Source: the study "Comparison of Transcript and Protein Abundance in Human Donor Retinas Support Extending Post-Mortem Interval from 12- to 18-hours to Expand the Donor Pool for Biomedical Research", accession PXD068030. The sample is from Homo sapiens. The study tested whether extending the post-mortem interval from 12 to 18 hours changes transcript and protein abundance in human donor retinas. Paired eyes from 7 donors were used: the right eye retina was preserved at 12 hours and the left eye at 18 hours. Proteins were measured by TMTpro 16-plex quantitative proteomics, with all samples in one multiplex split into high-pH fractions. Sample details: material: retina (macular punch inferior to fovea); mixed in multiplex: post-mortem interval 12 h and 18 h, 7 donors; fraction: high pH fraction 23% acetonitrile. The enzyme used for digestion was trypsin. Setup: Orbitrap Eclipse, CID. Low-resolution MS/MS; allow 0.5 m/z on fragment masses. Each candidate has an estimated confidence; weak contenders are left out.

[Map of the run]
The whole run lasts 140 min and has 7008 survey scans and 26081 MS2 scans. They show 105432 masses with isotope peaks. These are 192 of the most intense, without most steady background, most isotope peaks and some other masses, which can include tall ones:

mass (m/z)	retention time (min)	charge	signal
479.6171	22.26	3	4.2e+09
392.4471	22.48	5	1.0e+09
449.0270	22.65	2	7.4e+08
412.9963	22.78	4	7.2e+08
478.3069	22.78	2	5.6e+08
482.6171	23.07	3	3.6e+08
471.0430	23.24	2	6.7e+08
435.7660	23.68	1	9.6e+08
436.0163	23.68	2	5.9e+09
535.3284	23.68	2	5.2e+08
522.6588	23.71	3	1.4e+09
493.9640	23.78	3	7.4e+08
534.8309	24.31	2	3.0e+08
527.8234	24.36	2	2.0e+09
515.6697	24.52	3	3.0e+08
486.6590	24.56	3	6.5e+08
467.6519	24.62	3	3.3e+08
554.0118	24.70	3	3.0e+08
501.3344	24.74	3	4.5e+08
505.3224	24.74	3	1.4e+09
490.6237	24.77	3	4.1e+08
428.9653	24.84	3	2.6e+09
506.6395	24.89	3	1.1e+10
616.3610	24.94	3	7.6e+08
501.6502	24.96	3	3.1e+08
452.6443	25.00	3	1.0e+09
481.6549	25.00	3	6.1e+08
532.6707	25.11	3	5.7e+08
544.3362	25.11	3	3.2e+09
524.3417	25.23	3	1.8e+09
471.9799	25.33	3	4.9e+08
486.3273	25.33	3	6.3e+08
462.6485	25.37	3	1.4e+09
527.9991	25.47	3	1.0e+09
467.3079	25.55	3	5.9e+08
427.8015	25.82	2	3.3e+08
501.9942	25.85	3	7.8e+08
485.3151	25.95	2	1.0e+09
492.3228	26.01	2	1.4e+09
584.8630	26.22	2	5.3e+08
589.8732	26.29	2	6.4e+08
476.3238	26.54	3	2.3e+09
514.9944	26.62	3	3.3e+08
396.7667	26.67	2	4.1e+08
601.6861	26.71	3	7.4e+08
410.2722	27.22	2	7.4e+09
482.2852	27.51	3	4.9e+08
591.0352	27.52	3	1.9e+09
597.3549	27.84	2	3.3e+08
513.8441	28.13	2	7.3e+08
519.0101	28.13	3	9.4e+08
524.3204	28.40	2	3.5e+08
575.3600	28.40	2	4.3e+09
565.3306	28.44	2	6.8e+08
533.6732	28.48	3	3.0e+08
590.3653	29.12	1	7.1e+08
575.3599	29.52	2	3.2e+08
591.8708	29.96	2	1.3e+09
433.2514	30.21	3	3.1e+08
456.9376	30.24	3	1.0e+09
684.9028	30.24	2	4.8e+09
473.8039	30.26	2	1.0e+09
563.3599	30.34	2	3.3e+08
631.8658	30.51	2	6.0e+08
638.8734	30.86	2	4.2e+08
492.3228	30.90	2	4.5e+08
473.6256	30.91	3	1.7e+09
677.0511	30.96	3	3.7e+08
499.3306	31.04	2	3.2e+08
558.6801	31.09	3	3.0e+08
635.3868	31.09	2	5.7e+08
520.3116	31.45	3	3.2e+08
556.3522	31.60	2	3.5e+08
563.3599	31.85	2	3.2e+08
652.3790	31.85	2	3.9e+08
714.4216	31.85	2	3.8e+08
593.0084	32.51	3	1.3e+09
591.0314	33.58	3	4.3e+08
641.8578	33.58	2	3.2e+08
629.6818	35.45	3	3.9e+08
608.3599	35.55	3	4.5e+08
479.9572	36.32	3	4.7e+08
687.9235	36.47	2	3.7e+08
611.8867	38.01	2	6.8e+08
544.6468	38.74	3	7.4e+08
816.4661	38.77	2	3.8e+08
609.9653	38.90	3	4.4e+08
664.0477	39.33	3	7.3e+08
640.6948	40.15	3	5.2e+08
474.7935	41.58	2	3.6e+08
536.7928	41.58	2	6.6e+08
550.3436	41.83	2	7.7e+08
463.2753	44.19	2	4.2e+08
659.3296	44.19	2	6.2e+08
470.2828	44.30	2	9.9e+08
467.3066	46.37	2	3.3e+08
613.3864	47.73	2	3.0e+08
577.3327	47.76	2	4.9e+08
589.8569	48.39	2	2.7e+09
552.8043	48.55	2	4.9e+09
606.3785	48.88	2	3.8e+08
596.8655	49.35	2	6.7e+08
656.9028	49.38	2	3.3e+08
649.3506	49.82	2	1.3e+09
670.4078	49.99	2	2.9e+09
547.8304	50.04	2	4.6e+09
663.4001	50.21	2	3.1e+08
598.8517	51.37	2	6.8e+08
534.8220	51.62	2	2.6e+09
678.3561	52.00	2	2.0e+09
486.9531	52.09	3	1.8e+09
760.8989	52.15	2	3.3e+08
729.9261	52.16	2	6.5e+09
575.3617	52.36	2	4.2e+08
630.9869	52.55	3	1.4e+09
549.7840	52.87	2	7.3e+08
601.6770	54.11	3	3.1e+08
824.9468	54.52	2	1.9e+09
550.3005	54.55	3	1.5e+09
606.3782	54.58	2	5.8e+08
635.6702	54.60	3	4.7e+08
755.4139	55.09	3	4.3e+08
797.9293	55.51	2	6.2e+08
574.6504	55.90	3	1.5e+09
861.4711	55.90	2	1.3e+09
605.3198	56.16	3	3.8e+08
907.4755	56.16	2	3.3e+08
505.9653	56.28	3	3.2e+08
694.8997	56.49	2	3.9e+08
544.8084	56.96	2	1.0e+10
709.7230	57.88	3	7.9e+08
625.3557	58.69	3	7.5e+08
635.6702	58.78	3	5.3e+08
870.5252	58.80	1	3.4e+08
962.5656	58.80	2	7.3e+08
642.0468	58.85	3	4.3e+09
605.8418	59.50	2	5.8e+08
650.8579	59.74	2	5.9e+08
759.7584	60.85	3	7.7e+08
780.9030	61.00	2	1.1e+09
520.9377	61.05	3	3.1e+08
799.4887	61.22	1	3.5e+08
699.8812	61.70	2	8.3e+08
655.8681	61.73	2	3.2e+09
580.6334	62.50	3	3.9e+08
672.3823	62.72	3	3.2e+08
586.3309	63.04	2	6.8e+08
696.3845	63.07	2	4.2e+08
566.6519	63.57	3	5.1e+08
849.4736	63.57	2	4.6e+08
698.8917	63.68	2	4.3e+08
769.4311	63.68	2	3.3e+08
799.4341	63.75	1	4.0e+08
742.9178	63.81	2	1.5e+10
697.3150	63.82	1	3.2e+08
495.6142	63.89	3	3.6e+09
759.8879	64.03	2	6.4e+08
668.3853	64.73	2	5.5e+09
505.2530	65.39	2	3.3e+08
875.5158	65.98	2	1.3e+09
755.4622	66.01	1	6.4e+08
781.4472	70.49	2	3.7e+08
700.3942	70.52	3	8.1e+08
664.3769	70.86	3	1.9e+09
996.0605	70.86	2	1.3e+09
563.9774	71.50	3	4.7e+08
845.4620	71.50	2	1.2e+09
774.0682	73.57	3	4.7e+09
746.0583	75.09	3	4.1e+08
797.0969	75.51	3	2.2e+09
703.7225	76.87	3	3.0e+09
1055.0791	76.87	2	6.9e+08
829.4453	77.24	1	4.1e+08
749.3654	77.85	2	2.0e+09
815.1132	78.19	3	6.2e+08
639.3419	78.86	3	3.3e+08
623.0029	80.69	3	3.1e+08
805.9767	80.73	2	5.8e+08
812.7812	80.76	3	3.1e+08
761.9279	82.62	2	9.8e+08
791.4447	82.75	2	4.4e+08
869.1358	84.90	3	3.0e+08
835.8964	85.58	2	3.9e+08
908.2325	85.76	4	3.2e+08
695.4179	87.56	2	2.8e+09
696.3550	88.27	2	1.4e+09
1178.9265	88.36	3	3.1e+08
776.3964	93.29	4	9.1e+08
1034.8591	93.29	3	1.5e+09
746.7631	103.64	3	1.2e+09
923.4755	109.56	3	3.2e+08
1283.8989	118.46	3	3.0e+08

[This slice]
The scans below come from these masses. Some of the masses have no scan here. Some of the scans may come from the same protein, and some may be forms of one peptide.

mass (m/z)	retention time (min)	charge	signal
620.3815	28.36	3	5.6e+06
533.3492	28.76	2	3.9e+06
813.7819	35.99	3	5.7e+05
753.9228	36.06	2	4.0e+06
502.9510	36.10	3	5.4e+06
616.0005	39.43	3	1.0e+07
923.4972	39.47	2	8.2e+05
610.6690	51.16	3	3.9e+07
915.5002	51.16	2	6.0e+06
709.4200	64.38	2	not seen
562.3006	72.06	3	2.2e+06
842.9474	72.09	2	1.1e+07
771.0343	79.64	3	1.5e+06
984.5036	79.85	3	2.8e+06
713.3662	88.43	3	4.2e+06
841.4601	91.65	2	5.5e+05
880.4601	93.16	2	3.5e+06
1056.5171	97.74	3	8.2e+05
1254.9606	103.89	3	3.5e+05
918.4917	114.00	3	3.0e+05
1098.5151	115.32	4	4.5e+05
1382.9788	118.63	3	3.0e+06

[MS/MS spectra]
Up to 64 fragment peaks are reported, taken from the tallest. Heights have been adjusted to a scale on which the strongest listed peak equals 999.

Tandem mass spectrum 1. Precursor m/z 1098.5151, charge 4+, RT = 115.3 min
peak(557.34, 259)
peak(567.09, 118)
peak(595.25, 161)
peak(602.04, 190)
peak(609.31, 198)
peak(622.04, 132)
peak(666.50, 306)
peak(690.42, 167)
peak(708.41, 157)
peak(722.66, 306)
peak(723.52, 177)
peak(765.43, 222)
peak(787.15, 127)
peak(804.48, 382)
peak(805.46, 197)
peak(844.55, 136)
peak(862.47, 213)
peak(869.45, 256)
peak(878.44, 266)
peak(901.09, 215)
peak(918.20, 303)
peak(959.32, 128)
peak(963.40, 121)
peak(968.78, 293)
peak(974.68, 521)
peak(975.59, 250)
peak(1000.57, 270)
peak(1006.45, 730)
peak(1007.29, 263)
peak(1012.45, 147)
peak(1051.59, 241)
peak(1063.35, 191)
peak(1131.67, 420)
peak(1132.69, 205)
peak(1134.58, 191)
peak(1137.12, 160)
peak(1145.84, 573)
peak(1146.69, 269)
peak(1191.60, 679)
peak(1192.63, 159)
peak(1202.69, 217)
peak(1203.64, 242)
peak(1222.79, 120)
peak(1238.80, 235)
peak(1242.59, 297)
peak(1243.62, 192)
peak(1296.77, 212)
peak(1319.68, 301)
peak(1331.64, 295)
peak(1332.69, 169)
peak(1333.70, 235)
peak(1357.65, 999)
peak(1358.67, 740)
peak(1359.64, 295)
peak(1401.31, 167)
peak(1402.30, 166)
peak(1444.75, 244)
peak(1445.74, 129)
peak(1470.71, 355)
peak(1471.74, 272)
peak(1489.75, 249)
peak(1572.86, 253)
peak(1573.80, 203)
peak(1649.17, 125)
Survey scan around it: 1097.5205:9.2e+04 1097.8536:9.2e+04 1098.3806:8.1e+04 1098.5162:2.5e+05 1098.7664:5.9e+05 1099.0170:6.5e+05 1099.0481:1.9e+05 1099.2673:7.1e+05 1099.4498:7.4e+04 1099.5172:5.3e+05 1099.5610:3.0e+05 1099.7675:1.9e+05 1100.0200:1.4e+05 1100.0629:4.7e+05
Assignments:
m/z 609.31: y5
m/z 622.04: y10(2+)
m/z 666.50: b10(2+)
m/z 690.42: b4
m/z 804.48: b5
m/z 805.46: b5 iso1
m/z 869.45: y7
m/z 901.09: y16(2+)
m/z 918.20: b14(2+)
m/z 1051.59: y19(2+)
m/z 1131.67: b8
m/z 1132.69: b8 iso1
m/z 1145.84: b18(2+)
m/z 1202.69: b9
m/z 1222.79: y22(2+)
m/z 1238.80: b20(2+)
m/z 1242.59: y10
m/z 1243.62: y10 iso1
m/z 1331.64: b10
m/z 1332.69: b10 iso1
m/z 1357.65: y11
m/z 1358.67: y11 iso1
m/z 1444.75: b11
m/z 1445.74: b11 iso1
m/z 1470.71: y12
m/z 1471.74: y12 iso1
m/z 1572.86: b12
m/z 1573.80: b12 iso1
Best match: [TMTpro]-SLGQNPTEAELQDM[Oxidation]INEVDADGN[Deamidated]GTIDFPEFLTMMAR
Estimated confidence: 25%
Runners-up: [TMTpro]-SLGQNPTEAELQDM[Oxidation]IN[Deamidated]EVDADGNGTIDFPEFLTMMAR, probability 10%
The fragments leave the site open.
Source protein: Calmodulin-1 (CALM1, P0DP23), if the peptide is right

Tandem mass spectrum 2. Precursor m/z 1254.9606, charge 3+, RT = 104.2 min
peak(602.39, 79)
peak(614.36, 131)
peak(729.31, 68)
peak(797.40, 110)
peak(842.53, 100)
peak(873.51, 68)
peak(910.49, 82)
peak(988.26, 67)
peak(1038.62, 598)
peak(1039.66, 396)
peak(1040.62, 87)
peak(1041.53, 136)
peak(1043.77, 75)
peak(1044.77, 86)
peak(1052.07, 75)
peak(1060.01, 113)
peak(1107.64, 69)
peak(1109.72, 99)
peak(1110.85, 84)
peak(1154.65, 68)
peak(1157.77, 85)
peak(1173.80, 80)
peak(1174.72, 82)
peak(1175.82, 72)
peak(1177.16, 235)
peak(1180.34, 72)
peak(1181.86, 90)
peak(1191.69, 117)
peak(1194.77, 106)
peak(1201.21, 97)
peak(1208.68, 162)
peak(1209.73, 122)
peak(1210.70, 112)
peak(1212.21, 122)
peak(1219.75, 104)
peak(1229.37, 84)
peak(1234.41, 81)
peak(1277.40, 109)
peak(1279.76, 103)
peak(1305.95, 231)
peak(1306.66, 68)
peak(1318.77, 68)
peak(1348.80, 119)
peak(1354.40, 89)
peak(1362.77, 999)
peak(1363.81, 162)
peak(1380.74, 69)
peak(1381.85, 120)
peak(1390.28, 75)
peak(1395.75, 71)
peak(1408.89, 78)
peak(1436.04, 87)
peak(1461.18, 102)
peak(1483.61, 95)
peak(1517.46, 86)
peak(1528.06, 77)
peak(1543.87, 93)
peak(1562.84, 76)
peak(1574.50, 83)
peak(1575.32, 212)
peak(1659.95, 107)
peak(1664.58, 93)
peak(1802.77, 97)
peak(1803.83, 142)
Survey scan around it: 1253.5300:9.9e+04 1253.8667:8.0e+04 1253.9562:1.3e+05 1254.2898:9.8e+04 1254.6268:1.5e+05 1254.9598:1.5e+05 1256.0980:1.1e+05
Assignments:
m/z 614.36: y2
m/z 729.31: y3
m/z 797.40: b4
m/z 842.53: y4
m/z 910.49: b5
m/z 988.26: y15(2+)
m/z 1038.62: y6
m/z 1039.66: y6 iso1
m/z 1041.53: b6
m/z 1052.07: y16(2+)
m/z 1109.72: y17(2+)
m/z 1154.65: b7
m/z 1177.16: b17(2+)
m/z 1191.69: y8-17
m/z 1208.68: y8
m/z 1209.73: y8 iso1
m/z 1277.40: b19(2+)
m/z 1279.76: y9
m/z 1305.95: b20(2+)
m/z 1408.89: y10
m/z 1543.87: b10
m/z 1574.50: b25(2+)
m/z 1664.58: y26(2+)
Best match: [TMTpro]-EFTDLMIEMEDQTNDVHEAGIPVLDYK[TMTpro] picked at isotope +2
Estimated confidence: 95%
Source protein: Plexin-B2 (PLXNB2, O15031)

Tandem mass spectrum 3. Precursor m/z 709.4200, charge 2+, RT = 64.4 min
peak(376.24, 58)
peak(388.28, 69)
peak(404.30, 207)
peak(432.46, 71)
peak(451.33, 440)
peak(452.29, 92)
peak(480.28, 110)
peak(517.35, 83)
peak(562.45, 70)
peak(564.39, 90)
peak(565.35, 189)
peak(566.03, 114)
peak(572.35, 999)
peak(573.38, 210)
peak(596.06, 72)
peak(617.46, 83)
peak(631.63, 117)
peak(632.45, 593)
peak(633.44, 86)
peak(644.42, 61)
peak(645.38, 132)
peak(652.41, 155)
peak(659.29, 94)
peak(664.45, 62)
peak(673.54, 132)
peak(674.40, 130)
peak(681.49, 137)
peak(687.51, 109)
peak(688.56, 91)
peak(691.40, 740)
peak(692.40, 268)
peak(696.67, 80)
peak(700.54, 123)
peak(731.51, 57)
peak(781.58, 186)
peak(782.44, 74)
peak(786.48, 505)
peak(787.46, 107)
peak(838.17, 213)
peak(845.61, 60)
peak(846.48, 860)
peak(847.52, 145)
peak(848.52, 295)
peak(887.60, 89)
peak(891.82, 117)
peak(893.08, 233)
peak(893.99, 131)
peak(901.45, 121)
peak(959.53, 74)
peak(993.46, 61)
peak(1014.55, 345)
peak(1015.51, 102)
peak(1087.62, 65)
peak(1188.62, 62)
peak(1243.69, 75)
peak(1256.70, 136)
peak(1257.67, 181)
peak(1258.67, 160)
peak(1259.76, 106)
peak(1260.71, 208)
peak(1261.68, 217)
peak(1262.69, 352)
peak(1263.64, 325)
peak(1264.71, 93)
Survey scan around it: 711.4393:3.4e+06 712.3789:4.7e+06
Assignments:
m/z 376.24: a1
m/z 404.30: b1
m/z 451.33: y8(2+)
m/z 517.35: b2
m/z 572.35: y5
m/z 573.38: y5 iso1
m/z 632.45: b3
m/z 633.44: b3 iso1
m/z 687.51: y6
m/z 700.54: p-18(2+)
m/z 731.51: b4
m/z 786.48: y7
m/z 787.46: y7 iso1
m/z 846.48: b5
m/z 847.52: b5 iso1
m/z 901.45: y8
m/z 959.53: b6
m/z 1014.55: y9
m/z 1015.51: y9 iso1
m/z 1087.62: b7
m/z 1243.69: b9
Best match: [TMTpro]-VLDVDLQGVR
Estimated confidence: 99%
Source protein: Guanylate kinase (GUK1, Q16774)

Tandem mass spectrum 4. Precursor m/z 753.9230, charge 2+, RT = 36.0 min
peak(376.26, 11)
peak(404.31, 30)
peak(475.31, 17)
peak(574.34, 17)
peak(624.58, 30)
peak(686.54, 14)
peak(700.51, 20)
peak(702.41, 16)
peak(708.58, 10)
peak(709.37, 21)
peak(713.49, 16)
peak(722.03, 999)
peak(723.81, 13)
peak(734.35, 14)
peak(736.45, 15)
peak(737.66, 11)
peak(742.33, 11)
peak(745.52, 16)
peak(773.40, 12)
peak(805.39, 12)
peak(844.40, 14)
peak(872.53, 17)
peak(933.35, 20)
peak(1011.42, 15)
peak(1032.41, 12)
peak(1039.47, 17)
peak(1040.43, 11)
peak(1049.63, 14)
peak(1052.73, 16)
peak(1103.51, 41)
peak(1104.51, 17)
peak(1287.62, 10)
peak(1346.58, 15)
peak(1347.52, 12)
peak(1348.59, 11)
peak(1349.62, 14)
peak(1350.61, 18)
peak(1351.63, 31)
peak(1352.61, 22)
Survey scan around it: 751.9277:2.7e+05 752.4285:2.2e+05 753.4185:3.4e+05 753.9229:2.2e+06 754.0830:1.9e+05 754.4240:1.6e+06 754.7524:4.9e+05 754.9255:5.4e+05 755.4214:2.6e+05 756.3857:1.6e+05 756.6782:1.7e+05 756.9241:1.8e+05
Assignments:
m/z 404.31: b1
m/z 872.53: b6
m/z 933.35: y8
m/z 1103.51: y10
m/z 1104.51: y10 iso1
Best match: [TMTpro]-VAVQAVQAM[Oxidation]NR
Estimated confidence: 90%
Source protein: Guanylate kinase (GUK1, Q16774)

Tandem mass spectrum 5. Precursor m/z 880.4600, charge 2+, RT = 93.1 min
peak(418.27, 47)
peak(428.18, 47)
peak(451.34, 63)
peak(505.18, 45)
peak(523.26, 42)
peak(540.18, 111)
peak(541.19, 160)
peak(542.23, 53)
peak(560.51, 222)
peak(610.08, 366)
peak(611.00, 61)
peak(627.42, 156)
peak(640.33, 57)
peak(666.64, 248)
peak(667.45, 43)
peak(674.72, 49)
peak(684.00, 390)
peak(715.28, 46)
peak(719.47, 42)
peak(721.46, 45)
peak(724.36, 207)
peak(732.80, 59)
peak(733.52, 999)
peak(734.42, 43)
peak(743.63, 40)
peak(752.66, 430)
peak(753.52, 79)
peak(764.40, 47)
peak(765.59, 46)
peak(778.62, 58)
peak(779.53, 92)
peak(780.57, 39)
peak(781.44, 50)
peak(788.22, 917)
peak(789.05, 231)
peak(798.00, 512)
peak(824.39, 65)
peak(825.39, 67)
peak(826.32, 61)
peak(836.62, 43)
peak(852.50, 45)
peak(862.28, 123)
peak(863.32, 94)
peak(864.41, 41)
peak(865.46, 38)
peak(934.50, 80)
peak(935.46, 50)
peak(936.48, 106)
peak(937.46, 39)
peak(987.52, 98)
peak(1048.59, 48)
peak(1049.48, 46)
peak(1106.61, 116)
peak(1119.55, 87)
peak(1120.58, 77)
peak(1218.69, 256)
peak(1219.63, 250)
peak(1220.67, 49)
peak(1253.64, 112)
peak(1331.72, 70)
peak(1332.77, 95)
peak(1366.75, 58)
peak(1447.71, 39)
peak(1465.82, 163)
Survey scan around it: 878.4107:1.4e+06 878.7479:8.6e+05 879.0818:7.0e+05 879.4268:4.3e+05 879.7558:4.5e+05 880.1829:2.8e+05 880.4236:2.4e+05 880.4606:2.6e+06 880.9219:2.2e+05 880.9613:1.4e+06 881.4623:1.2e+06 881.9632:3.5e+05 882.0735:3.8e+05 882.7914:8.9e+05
Assignments:
m/z 418.27: b1
m/z 505.18: b2
m/z 721.46: b4
m/z 778.62: b5
m/z 824.39: y7
m/z 936.48: b7
m/z 937.46: b7 iso1
m/z 1106.61: b9
m/z 1253.64: b10
m/z 1366.75: b11
m/z 1447.71: b12-18
m/z 1465.82: b12
Best match: [TMTpro]-ISDTGSAGLM[Oxidation]LVEF
Estimated confidence: 90%
Source protein: Protein disulfide-isomerase A3 (PDIA3, P30101)

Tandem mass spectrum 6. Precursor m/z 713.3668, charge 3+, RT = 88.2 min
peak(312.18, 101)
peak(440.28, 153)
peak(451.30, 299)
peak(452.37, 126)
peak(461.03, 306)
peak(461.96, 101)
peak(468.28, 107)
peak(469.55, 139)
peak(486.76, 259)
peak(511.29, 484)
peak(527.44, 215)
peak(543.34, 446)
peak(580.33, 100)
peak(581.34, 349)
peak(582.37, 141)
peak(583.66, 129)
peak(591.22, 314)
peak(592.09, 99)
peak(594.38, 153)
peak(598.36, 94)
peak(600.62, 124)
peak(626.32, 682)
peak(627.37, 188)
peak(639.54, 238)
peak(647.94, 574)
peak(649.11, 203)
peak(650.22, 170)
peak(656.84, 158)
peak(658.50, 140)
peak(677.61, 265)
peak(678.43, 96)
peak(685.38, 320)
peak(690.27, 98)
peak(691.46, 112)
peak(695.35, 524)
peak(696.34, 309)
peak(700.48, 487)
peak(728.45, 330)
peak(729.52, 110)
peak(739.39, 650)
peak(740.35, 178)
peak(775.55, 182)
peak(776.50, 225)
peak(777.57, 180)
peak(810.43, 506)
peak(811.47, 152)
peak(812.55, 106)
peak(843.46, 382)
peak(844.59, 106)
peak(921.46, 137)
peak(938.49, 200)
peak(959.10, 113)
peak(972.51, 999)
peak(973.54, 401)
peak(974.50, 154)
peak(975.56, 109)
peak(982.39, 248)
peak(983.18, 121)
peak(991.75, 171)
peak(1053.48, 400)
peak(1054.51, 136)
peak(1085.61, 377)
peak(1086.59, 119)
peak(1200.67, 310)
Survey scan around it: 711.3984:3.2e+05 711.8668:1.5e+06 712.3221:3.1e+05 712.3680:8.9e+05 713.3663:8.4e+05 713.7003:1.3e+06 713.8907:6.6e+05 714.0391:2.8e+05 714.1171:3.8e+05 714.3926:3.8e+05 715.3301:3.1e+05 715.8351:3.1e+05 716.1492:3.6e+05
Assignments:
m/z 312.18: y2
m/z 440.28: y3
m/z 468.28: b1
m/z 511.29: y4
m/z 527.44: y9(2+)
m/z 581.34: b2
m/z 582.37: b2 iso1
m/z 583.66: y10(2+)
m/z 626.32: y5
m/z 627.37: y5 iso1
m/z 691.46: b9-18(2+)
m/z 700.48: a3 or b9(2+)
m/z 728.45: b3
m/z 729.52: b3 iso1
m/z 739.39: y6
m/z 740.35: y6 iso1
m/z 810.43: y7
m/z 811.47: y7 iso1
m/z 843.46: b4
m/z 844.59: b4 iso1
m/z 921.46: y8-17
m/z 938.49: y8
m/z 972.51: b5
m/z 973.54: b5 iso1
m/z 982.39: b14(2+)
m/z 1053.48: y9
m/z 1054.51: y9 iso1
m/z 1085.61: b6
m/z 1086.59: b6 iso1
m/z 1200.67: b7
Best match: [TMTpro]-YLFDEIDQALDAQHR
Estimated confidence: 99%
Source protein: Structural maintenance of chromosomes protein 3 (SMC3, Q9UQE7)

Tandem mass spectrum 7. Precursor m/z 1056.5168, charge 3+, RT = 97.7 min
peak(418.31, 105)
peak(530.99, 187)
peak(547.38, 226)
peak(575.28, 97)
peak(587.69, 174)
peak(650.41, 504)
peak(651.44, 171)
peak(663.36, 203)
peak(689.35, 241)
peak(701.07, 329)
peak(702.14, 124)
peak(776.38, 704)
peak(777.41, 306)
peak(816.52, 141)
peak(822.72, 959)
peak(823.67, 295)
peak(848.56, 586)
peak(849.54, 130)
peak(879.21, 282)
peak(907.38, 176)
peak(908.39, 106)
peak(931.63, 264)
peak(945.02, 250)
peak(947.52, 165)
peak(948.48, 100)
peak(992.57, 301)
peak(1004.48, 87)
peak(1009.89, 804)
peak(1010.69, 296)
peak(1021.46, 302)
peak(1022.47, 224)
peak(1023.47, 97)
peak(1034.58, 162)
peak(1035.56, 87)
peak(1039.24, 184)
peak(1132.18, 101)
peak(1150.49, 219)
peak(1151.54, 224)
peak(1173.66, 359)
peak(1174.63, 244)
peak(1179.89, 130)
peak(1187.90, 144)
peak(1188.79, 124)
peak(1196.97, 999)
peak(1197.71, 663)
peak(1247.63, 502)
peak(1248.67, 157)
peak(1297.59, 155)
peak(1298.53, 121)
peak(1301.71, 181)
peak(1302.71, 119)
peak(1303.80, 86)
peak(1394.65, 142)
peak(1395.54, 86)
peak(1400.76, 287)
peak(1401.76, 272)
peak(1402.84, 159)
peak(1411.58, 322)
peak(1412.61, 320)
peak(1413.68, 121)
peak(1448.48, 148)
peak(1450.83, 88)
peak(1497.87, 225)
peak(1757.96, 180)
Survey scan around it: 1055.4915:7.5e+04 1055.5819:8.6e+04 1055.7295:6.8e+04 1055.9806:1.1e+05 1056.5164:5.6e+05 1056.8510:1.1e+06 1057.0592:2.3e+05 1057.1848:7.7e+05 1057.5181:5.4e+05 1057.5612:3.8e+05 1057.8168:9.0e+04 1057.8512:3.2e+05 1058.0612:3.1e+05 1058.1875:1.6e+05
Assignments:
m/z 418.31: b1
m/z 530.99: b7(2+)
m/z 547.38: b2
m/z 575.28: y5
m/z 689.35: y6
m/z 701.07: b10(2+)
m/z 776.38: y7
m/z 777.41: y7 iso1
m/z 816.52: b5
m/z 822.72: b12(2+)
m/z 879.21: b13(2+)
m/z 907.38: y8
m/z 908.39: y8 iso1
m/z 947.52: b6
m/z 948.48: b6 iso1
m/z 1004.48: y9-17
m/z 1009.89: b15(2+)
m/z 1021.46: y9
m/z 1022.47: y9 iso1
m/z 1150.49: y10
m/z 1173.66: b8
m/z 1174.63: b8 iso1
m/z 1196.97: b18(2+)
m/z 1297.59: y11
m/z 1298.53: y11 iso1
m/z 1301.71: b9
m/z 1302.71: b9 iso1
m/z 1400.76: b10
m/z 1401.76: b10 iso1
m/z 1411.58: y12
m/z 1412.61: y12 iso1
Best match: [TMTpro]-IEPGDMLLQVNEINFENMSNDDAVR
Estimated confidence: 99%
Source protein: Segment polarity protein dishevelled homolog DVL-3 (DVL3, Q92997)

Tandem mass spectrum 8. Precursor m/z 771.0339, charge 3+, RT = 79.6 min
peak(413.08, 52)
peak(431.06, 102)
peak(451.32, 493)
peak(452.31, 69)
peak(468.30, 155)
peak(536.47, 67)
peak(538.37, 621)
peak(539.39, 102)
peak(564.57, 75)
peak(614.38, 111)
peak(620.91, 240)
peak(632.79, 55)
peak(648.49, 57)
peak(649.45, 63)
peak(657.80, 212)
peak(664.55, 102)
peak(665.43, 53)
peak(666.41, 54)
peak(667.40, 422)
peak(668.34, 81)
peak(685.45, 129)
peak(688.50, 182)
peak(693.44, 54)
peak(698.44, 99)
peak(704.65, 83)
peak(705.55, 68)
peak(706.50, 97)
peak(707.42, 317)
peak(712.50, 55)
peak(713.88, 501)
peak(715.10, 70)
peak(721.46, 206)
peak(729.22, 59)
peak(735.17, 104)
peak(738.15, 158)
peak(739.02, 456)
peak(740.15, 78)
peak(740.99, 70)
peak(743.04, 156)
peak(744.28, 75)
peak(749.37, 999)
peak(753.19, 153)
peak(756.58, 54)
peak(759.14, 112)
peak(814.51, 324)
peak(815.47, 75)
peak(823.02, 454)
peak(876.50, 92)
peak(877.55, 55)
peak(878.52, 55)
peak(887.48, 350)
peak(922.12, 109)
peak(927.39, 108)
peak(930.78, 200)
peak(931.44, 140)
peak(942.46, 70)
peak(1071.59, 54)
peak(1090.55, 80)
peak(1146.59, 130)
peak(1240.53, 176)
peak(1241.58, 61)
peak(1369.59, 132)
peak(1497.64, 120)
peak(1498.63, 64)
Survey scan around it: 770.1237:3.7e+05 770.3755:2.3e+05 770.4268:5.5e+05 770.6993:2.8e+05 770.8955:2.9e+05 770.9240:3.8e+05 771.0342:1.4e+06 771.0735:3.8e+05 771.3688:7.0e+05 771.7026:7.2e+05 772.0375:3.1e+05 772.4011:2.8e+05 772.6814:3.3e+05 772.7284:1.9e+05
Assignments:
m/z 451.32: y1
m/z 452.31: y1 iso1
m/z 468.30: b1
m/z 536.47: y7(2+)
m/z 538.37: y2
m/z 539.39: y2 iso1
m/z 620.91: b8(2+)
m/z 649.45: y3-18
m/z 667.40: y3
m/z 668.34: y3 iso1
m/z 685.45: b9(2+)
m/z 713.88: b10(2+)
m/z 729.22: b4
m/z 749.37: b11(2+)
m/z 814.51: y4
m/z 815.47: y4 iso1
m/z 823.02: b12(2+)
m/z 876.50: b5
m/z 877.55: b5 iso1
m/z 878.52: b13-18(2+)
m/z 887.48: b13(2+)
m/z 930.78: b14(2+)
m/z 942.46: y6
m/z 1071.59: y7
m/z 1240.53: b8
m/z 1241.58: b8 iso1
m/z 1369.59: b9
m/z 1497.64: b11
m/z 1498.63: b11 iso1
Best match: [TMTpro]-YGGM[Oxidation]FC[Trioxidation]NVEGAFESK[TMTpro]
Estimated confidence: 85%
Source protein: Isoform LCRMP-4 of Dihydropyrimidinase-related protein 3 (DPYSL3, Q14195-2)

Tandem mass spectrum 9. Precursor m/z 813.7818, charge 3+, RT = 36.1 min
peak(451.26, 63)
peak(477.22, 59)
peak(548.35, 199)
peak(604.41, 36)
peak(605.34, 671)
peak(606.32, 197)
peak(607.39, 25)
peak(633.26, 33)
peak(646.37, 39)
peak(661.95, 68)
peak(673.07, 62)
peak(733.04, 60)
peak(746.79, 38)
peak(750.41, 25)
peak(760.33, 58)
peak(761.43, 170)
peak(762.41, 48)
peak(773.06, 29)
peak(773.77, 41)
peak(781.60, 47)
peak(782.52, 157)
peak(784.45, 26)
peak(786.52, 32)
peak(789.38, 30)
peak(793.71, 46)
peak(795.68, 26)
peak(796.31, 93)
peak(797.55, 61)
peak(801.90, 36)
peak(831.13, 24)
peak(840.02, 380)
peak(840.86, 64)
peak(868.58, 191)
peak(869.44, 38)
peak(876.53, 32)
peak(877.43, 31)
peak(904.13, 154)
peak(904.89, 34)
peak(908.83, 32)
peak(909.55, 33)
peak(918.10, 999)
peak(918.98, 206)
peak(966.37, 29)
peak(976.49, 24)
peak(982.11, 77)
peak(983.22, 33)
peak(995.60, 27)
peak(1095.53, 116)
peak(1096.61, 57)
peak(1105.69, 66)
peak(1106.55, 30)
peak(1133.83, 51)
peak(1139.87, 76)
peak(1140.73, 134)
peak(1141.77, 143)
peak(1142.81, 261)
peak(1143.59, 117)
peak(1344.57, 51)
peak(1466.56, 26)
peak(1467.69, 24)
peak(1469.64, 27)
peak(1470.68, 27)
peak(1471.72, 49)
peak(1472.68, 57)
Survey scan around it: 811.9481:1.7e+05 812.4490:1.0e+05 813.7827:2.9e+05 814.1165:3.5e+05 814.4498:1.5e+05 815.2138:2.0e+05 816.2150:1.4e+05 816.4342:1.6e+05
Assignments:
m/z 451.26: y1
m/z 477.22: b2
m/z 548.35: b5(2+)
m/z 605.34: y3
m/z 606.32: y3 iso1
m/z 661.95: b8(2+)
m/z 673.07: y12(2+)
m/z 761.43: y5
m/z 762.41: y5 iso1
m/z 782.52: b11(2+)
m/z 840.02: b12(2+)
m/z 868.58: b13(2+)
m/z 876.53: y6
m/z 909.55: b3
m/z 918.10: b14(2+)
m/z 982.11: y15(2+)
m/z 1095.53: b5
m/z 1096.61: b5 iso1
m/z 1344.57: y12
Best match: [TMTpro]-GDK[TMTpro]GEP[Oxidation]GGP[Oxidation]GADGVPGK[TMTpro]
Estimated confidence: 75%
Source protein: Collagen alpha-1(III) chain (COL3A1, P02461), if the peptide is right

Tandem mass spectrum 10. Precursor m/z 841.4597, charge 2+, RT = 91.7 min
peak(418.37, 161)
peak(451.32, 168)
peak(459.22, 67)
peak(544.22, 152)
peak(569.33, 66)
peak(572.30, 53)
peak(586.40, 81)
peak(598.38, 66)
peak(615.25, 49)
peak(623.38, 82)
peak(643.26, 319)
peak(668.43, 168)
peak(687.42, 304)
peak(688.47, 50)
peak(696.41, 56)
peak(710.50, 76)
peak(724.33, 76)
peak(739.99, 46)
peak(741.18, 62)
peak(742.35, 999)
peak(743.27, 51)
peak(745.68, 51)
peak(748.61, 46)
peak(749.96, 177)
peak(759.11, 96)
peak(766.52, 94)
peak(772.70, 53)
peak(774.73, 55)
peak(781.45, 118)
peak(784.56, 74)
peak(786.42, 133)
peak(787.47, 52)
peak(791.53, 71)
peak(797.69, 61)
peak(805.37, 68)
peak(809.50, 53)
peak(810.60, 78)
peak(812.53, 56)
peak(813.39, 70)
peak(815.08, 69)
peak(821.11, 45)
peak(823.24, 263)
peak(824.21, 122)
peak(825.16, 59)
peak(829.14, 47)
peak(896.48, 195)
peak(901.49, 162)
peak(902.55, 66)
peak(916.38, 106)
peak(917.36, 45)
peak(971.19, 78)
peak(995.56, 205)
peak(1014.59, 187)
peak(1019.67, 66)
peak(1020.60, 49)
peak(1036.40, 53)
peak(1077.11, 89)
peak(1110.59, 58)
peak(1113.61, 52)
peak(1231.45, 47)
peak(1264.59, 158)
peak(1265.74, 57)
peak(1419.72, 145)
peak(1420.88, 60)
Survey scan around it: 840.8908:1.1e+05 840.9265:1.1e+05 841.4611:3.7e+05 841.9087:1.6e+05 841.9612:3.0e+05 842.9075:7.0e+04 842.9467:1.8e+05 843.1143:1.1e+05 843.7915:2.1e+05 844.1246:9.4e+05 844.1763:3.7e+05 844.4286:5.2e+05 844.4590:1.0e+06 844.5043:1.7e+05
Against scan 3, the neutral mass is about 264.08 Da heavier. Recurring here: that scan's y5, y6, y7, y8, y8(2+) and y9. Shifted by that mass: that scan's b1 to 668.43 (b3 here), b2 to 781.45 (b4 here), b3 to 896.48 (b5 here), b4 to 995.56 (b6 here), b5 to 1110.59 (b7 here).
Assignments:
m/z 418.37: b1
m/z 451.32: y8(2+)
m/z 459.22: y4
m/z 569.33: b2
m/z 572.30: y5
m/z 668.43: b3
m/z 687.42: y6
m/z 688.47: y6 iso1
m/z 781.45: b4
m/z 786.42: y7
m/z 787.47: y7 iso1
m/z 896.48: b5
m/z 901.49: y8
m/z 902.55: y8 iso1
m/z 995.56: b6
m/z 1014.59: y9
m/z 1110.59: b7
m/z 1113.61: y10
m/z 1264.59: y11
m/z 1265.74: y11 iso1
Best match: [TMTpro]-IC[Trioxidation]VLDVDLQGVR
Estimated confidence: 90%
Source protein: Guanylate kinase (GUK1, Q16774)

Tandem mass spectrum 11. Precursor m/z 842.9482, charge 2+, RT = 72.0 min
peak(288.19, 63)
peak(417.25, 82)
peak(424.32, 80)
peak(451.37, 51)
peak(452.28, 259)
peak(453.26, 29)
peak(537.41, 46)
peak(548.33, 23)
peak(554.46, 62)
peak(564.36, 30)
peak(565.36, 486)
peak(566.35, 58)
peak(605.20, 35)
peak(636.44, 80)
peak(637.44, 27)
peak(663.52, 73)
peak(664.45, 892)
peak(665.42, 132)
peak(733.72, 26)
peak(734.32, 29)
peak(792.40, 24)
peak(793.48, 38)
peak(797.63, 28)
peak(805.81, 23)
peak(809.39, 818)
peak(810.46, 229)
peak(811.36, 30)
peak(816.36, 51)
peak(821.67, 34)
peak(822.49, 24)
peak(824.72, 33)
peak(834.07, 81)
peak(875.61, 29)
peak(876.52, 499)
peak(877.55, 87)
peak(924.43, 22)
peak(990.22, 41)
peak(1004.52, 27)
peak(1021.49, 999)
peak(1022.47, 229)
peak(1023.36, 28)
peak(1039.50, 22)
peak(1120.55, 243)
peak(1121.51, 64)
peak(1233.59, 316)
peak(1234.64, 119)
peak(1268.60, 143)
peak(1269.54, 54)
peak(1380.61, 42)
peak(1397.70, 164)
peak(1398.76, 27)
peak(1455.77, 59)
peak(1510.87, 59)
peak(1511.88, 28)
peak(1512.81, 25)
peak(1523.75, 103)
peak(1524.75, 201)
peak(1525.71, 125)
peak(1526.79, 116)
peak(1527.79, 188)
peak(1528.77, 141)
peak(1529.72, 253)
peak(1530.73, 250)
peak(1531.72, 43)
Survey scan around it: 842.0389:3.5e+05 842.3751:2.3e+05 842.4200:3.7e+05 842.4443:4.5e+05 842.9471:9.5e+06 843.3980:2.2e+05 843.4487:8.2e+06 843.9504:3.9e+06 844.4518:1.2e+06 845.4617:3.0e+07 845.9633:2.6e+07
Assignments:
m/z 288.19: y2
m/z 417.25: y3
m/z 424.32: a1
m/z 452.28: b1
m/z 453.26: b1 iso1
m/z 537.41: a2
m/z 548.33: b2-17
m/z 565.36: b2
m/z 566.35: b2 iso1
m/z 636.44: a3
m/z 664.45: b3
m/z 665.42: b3 iso1
m/z 792.40: y6-17
m/z 809.39: y6
m/z 810.46: y6 iso1
m/z 834.07: p-18(2+)
m/z 876.52: b5
m/z 877.55: b5 iso1
m/z 924.43: y7
m/z 1004.52: y8-17
m/z 1021.49: y8
m/z 1022.47: y8 iso1
m/z 1039.50: b6
m/z 1120.55: y9
m/z 1121.51: y9 iso1
m/z 1233.59: y10
m/z 1234.64: y10 iso1
m/z 1268.60: b8
m/z 1269.54: b8 iso1
m/z 1380.61: b9-17
m/z 1397.70: b9
m/z 1398.76: b9 iso1
m/z 1510.87: b10
m/z 1511.88: b10 iso1
Best match: [TMTpro]-FLVPDYNDEIR
Estimated confidence: 99%
Source protein: KH domain-containing, RNA-binding, signal transduction-associated protein 2 (KHDRBS2, Q5VWX1)

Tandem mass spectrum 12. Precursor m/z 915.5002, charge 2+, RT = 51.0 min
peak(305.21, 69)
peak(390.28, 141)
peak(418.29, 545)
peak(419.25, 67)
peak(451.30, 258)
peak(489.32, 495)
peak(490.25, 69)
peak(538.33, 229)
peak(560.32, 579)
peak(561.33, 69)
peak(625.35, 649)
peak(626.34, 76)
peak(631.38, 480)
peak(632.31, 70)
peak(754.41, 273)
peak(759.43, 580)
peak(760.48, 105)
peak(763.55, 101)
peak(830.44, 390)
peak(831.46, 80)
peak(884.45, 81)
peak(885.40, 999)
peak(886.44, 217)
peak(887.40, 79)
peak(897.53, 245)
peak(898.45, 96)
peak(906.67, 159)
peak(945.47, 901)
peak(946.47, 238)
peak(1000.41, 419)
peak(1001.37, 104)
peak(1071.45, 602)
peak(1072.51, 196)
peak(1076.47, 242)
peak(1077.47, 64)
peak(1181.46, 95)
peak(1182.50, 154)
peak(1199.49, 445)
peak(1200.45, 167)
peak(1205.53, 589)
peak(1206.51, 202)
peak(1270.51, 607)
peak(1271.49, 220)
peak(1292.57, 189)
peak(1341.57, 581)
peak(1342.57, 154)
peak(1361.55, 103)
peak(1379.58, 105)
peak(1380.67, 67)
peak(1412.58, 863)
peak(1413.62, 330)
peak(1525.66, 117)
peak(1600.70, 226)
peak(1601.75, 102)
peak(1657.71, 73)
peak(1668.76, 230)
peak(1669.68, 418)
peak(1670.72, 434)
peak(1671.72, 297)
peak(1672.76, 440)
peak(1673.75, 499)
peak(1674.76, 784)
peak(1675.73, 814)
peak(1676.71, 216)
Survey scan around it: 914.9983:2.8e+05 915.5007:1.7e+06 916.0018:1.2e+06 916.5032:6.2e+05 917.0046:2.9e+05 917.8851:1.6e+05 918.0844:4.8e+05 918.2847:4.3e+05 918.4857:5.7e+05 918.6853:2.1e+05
Assignments:
m/z 390.28: a1
m/z 418.29: b1
m/z 419.25: b1 iso1
m/z 451.30: y1
m/z 489.32: b2
m/z 490.25: b2 iso1
m/z 538.33: y2
m/z 560.32: b3
m/z 561.33: b3 iso1
m/z 625.35: y3
m/z 626.34: y3 iso1
m/z 631.38: b4
m/z 632.31: b4 iso1
m/z 754.41: y4
m/z 759.43: b5
m/z 760.48: b5 iso1
m/z 830.44: b6
m/z 831.46: b6 iso1
m/z 885.40: y5
m/z 886.44: y5 iso1
m/z 906.67: p-18(2+)
m/z 945.47: b7
m/z 946.47: b7 iso1
m/z 1000.41: y6
m/z 1001.37: y6 iso1
m/z 1071.45: y7
m/z 1072.51: y7 iso1
m/z 1076.47: b8
m/z 1077.47: b8 iso1
m/z 1181.46: y8-18
m/z 1182.50: y8-17
m/z 1199.49: y8
m/z 1200.45: y8 iso1
m/z 1205.53: b9
m/z 1206.51: b9 iso1
m/z 1270.51: y9
m/z 1271.49: y9 iso1
m/z 1292.57: b10
m/z 1341.57: y10
m/z 1342.57: y10 iso1
m/z 1361.55: b11-18
m/z 1379.58: b11
m/z 1380.67: b11 iso1
m/z 1412.58: y11
m/z 1413.62: y11 iso1
Best match: [TMTpro]-LAAAQADMESSK[TMTpro]
Estimated confidence: 99%
Source protein: Guanylate kinase (GUK1, Q16774)

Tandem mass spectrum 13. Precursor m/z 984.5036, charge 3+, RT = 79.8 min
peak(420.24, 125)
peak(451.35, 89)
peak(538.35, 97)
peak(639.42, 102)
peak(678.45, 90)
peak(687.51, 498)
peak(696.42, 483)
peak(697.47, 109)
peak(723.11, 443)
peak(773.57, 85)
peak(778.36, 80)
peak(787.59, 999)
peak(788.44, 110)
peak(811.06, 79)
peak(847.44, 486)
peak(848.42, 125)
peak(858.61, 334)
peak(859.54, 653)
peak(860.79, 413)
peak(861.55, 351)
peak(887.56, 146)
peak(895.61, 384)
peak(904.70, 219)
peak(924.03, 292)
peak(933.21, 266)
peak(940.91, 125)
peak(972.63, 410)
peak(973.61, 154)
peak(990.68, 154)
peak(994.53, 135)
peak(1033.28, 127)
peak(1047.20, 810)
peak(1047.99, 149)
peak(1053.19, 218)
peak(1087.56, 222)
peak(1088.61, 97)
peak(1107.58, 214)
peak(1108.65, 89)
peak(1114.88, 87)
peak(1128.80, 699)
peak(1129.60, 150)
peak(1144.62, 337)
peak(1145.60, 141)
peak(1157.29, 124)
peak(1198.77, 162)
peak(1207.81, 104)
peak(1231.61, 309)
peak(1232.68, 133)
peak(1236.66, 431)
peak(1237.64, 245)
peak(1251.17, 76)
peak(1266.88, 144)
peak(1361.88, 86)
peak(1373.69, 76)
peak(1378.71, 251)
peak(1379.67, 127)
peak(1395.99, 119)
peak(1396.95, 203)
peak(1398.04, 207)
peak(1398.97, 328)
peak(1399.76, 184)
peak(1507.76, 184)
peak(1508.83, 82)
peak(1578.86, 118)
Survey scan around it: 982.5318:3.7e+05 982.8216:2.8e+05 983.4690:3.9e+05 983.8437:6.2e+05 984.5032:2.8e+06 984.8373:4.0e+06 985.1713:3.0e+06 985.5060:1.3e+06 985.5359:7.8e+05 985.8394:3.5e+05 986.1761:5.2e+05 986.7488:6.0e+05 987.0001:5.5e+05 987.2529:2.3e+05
Assignments:
m/z 420.24: b1
m/z 451.35: y1
m/z 538.35: y2
m/z 639.42: y3
m/z 678.45: y4-18
m/z 687.51: b10(2+)
m/z 696.42: y4
m/z 697.47: y4 iso1
m/z 723.11: b11(2+)
m/z 778.36: b12-18(2+)
m/z 787.59: b12(2+)
m/z 847.44: b6
m/z 848.42: b6 iso1
m/z 858.61: y13(2+)
m/z 859.54: y5
m/z 895.61: b14-18(2+)
m/z 904.70: b14(2+)
m/z 924.03: b15-18(2+)
m/z 933.21: b15(2+)
m/z 972.63: y6
m/z 973.61: y6 iso1
m/z 990.68: b16(2+)
m/z 994.53: b7
m/z 1047.20: b17(2+)
m/z 1053.19: y16(2+)
m/z 1087.56: y7
m/z 1088.61: y7 iso1
m/z 1107.58: b8
m/z 1108.65: b8 iso1
m/z 1128.80: b18(2+)
m/z 1144.62: y8
m/z 1145.60: y8 iso1
m/z 1157.29: b19(2+)
m/z 1198.77: b20-18(2+)
m/z 1207.81: b20(2+)
m/z 1231.61: y9
m/z 1232.68: y9 iso1
m/z 1236.66: b9
m/z 1237.64: b9 iso1
m/z 1251.17: b21(2+)
m/z 1266.88: y21(2+)
m/z 1373.69: b10
m/z 1378.71: y10
m/z 1379.67: y10 iso1
m/z 1507.76: y11
m/z 1508.83: y11 iso1
m/z 1578.86: y12
Best match: [TMTpro]-DIAAGDFIEHAEFSGN[Deamidated]LYGTSK[TMTpro]
Estimated confidence: 98%
Source protein: Guanylate kinase (GUK1, Q16774)

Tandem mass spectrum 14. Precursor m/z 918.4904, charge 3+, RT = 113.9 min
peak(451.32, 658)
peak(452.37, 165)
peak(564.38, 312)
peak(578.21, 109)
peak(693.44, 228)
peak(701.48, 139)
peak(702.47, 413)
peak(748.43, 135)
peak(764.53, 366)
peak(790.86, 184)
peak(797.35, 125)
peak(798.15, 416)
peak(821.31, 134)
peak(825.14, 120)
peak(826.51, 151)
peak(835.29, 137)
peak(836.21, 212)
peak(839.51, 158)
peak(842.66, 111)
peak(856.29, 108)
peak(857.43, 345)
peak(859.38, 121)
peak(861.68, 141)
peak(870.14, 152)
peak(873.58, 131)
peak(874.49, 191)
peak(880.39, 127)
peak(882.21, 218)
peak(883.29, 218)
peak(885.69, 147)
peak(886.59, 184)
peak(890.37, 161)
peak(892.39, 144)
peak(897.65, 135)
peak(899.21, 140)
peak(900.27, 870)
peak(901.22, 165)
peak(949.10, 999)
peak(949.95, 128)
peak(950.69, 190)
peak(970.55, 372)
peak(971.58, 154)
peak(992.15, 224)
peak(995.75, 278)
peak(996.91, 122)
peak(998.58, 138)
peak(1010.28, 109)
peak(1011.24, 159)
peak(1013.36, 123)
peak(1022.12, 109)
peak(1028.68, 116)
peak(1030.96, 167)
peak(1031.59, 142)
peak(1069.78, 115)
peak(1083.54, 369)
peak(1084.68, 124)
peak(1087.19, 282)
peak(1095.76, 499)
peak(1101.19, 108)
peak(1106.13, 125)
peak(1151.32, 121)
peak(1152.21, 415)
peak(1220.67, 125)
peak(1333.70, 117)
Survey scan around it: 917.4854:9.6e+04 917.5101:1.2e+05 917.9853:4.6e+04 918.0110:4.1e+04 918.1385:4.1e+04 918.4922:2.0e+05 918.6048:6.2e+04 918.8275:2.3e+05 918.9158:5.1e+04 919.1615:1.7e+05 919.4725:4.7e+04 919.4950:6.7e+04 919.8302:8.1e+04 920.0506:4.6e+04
Assignments:
m/z 451.32: y1
m/z 452.37: y1 iso1
m/z 564.38: y2
m/z 693.44: y3
m/z 764.53: y4
m/z 836.21: y12(2+)
m/z 857.43: b8
m/z 892.39: y13(2+)
m/z 949.10: y14(2+)
m/z 970.55: b9
m/z 971.58: b9 iso1
m/z 995.75: b18(2+)
m/z 998.58: y6
m/z 1022.12: b19-18(2+)
m/z 1030.96: b19(2+)
m/z 1083.54: b10
m/z 1084.68: b10 iso1
m/z 1095.76: b20(2+)
m/z 1152.21: b21(2+)
Best match: EPGLFDVVIINDSLDQAYAELK[TMTpro]
Estimated confidence: 90%
Source protein: Guanylate kinase (GUK1, Q16774)

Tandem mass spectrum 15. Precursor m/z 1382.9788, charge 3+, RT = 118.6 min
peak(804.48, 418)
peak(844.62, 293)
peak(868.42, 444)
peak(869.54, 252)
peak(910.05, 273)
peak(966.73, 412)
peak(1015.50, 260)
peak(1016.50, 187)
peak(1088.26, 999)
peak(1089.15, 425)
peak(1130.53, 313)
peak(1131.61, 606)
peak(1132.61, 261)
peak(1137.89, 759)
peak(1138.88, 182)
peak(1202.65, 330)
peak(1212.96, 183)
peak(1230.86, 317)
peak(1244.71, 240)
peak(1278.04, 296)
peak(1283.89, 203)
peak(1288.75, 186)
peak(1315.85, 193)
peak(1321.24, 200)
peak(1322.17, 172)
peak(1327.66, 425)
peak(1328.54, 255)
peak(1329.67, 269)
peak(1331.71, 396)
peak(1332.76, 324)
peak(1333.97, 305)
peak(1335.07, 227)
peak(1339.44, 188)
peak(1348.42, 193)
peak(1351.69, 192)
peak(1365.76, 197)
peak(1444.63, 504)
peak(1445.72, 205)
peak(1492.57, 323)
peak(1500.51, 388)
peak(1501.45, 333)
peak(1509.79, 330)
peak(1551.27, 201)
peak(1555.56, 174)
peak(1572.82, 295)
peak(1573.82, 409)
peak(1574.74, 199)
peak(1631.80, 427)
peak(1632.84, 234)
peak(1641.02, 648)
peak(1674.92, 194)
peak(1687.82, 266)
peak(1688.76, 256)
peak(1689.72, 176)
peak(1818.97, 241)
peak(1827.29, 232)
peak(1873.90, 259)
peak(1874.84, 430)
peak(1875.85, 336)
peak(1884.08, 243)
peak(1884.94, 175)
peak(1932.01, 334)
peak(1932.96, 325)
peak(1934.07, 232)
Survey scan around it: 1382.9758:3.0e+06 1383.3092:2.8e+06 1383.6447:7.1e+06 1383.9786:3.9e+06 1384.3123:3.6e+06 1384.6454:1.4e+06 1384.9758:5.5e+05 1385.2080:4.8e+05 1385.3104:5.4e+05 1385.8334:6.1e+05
Assignments:
m/z 804.48: b5
m/z 844.62: b13(2+)
m/z 868.42: y7
m/z 869.54: y7 iso1
m/z 910.05: b14(2+)
m/z 1015.50: y8
m/z 1016.50: y8 iso1
m/z 1088.26: b17(2+)
m/z 1130.53: y9
m/z 1131.61: b8
m/z 1132.61: b8 iso1
m/z 1137.89: b18(2+)
m/z 1202.65: b9
m/z 1230.86: b20(2+)
m/z 1331.71: b10
m/z 1332.76: b10 iso1
m/z 1500.51: b26-18(2+)
m/z 1572.82: b12 or y14
m/z 1687.82: b13 or y15
m/z 1818.97: b14
m/z 1827.29: b31(2+)
m/z 1873.90: y17
m/z 1932.01: b15
m/z 1932.96: b15 iso1
Best match: [TMTpro]-SLGQNPTEAELQDMINEVDADGNGTIDFPEFLTMM
Estimated confidence: 90%
Source protein: Calmodulin-1 (CALM1, P0DP23)

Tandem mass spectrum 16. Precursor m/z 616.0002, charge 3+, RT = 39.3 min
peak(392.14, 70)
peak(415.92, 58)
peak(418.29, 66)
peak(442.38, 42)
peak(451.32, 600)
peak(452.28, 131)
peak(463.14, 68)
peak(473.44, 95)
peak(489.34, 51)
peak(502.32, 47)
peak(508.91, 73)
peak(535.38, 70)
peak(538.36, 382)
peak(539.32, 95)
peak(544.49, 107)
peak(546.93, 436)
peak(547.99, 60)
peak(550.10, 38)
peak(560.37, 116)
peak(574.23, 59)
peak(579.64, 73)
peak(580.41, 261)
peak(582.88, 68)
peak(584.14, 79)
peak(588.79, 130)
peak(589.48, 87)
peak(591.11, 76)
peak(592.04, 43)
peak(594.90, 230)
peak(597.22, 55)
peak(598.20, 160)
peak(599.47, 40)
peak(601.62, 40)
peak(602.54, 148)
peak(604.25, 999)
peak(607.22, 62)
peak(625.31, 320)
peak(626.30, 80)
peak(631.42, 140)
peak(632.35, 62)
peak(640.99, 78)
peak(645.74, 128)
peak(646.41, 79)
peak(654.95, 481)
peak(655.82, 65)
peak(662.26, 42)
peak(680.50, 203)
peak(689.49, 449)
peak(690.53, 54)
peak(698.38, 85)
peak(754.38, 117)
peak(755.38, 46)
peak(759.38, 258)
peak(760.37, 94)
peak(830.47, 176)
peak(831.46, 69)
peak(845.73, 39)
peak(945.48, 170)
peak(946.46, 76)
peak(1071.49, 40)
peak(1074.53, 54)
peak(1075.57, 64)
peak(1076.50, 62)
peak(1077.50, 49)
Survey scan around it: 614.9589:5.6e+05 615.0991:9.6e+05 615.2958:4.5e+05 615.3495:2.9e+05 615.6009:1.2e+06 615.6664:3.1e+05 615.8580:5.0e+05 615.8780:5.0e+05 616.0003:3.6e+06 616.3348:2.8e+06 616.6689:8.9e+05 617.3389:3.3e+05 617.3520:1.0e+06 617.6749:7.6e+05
Relative to scan 12, the neutral mass is about 15.99 Da heavier. Recurring here: that scan's b4, b5, b6, b7, y1, y2, y3 and y4.
Assignments:
m/z 418.29: b1
m/z 451.32: y1
m/z 452.28: y1 iso1
m/z 473.44: b7(2+)
m/z 489.34: b2
m/z 538.36: y2
m/z 539.32: y2 iso1
m/z 544.49: y7(2+)
m/z 546.93: b8(2+)
m/z 560.37: b3
m/z 602.54: b9-18(2+)
m/z 625.31: y3
m/z 626.30: y3 iso1
m/z 631.42: b4
m/z 632.35: b4 iso1
m/z 645.74: b10-18(2+)
m/z 654.95: b10(2+)
m/z 689.49: b11-18(2+)
m/z 698.38: b11(2+)
m/z 754.38: y4
m/z 755.38: y4 iso1
m/z 759.38: b5
m/z 760.37: b5 iso1
m/z 830.47: b6
m/z 831.46: b6 iso1
m/z 945.48: b7
m/z 946.46: b7 iso1
m/z 1074.53: b8-18
Best match: [TMTpro]-LAAAQADM[Oxidation]ESSK[TMTpro]
Estimated confidence: 99%
Source protein: Guanylate kinase (GUK1, Q16774)

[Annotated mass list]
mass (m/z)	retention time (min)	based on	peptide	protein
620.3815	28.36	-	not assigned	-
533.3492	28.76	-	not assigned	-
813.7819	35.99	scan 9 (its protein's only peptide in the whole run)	[TMTpro]-GDK[TMTpro]GEP[Oxidation]GGP[Oxidation]GADGVPGK[TMTpro] (uncertain)	COL3A1, if the peptide is right (rests on one peptide)
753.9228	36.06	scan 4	[TMTpro]-VAVQAVQAM[Oxidation]NR	GUK1
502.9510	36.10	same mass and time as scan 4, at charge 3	[TMTpro]-VAVQAVQAM[Oxidation]NR	GUK1
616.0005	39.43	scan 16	[TMTpro]-LAAAQADM[Oxidation]ESSK[TMTpro]	GUK1
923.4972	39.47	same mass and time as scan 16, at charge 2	[TMTpro]-LAAAQADM[Oxidation]ESSK[TMTpro]	GUK1
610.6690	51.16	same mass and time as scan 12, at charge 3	[TMTpro]-LAAAQADMESSK[TMTpro]	GUK1
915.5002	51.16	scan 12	[TMTpro]-LAAAQADMESSK[TMTpro]	GUK1
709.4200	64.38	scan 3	[TMTpro]-VLDVDLQGVR	GUK1
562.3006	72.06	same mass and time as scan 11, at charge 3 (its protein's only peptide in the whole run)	[TMTpro]-FLVPDYNDEIR	KHDRBS2 (rests on one peptide)
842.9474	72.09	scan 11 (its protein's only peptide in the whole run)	[TMTpro]-FLVPDYNDEIR	KHDRBS2 (rests on one peptide)
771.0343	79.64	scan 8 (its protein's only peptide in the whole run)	[TMTpro]-YGGM[Oxidation]FC[Trioxidation]NVEGAFESK[TMTpro]	DPYSL3 (rests on one peptide)
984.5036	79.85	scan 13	[TMTpro]-DIAAGDFIEHAEFSGN[Deamidated]LYGTSK[TMTpro]	GUK1
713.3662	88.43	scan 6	[TMTpro]-YLFDEIDQALDAQHR	SMC3
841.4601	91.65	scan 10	[TMTpro]-IC[Trioxidation]VLDVDLQGVR	GUK1
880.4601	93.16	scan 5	[TMTpro]-ISDTGSAGLM[Oxidation]LVEF	PDIA3
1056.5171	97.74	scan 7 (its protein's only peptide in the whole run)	[TMTpro]-IEPGDMLLQVNEINFENMSNDDAVR	DVL3 (rests on one peptide)
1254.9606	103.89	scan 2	[TMTpro]-EFTDLMIEMEDQTNDVHEAGIPVLDYK[TMTpro] picked at isotope +2	PLXNB2
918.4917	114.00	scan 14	EPGLFDVVIINDSLDQAYAELK[TMTpro]	GUK1
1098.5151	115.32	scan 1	[TMTpro]-SLGQNPTEAELQDM[Oxidation]INEVDADGN[Deamidated]GTIDFPEFLTMMAR (only a guess)	CALM1, if the peptide is right
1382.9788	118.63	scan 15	[TMTpro]-SLGQNPTEAELQDMINEVDADGNGTIDFPEFLTMM	CALM1

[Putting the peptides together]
- Scans 3, 4, 10, 12, 13, 14 and 16: 6 peptides of Guanylate kinase (GUK1, Q16774). These scans cover residues 64-108 and 149-182 of its 197 residues.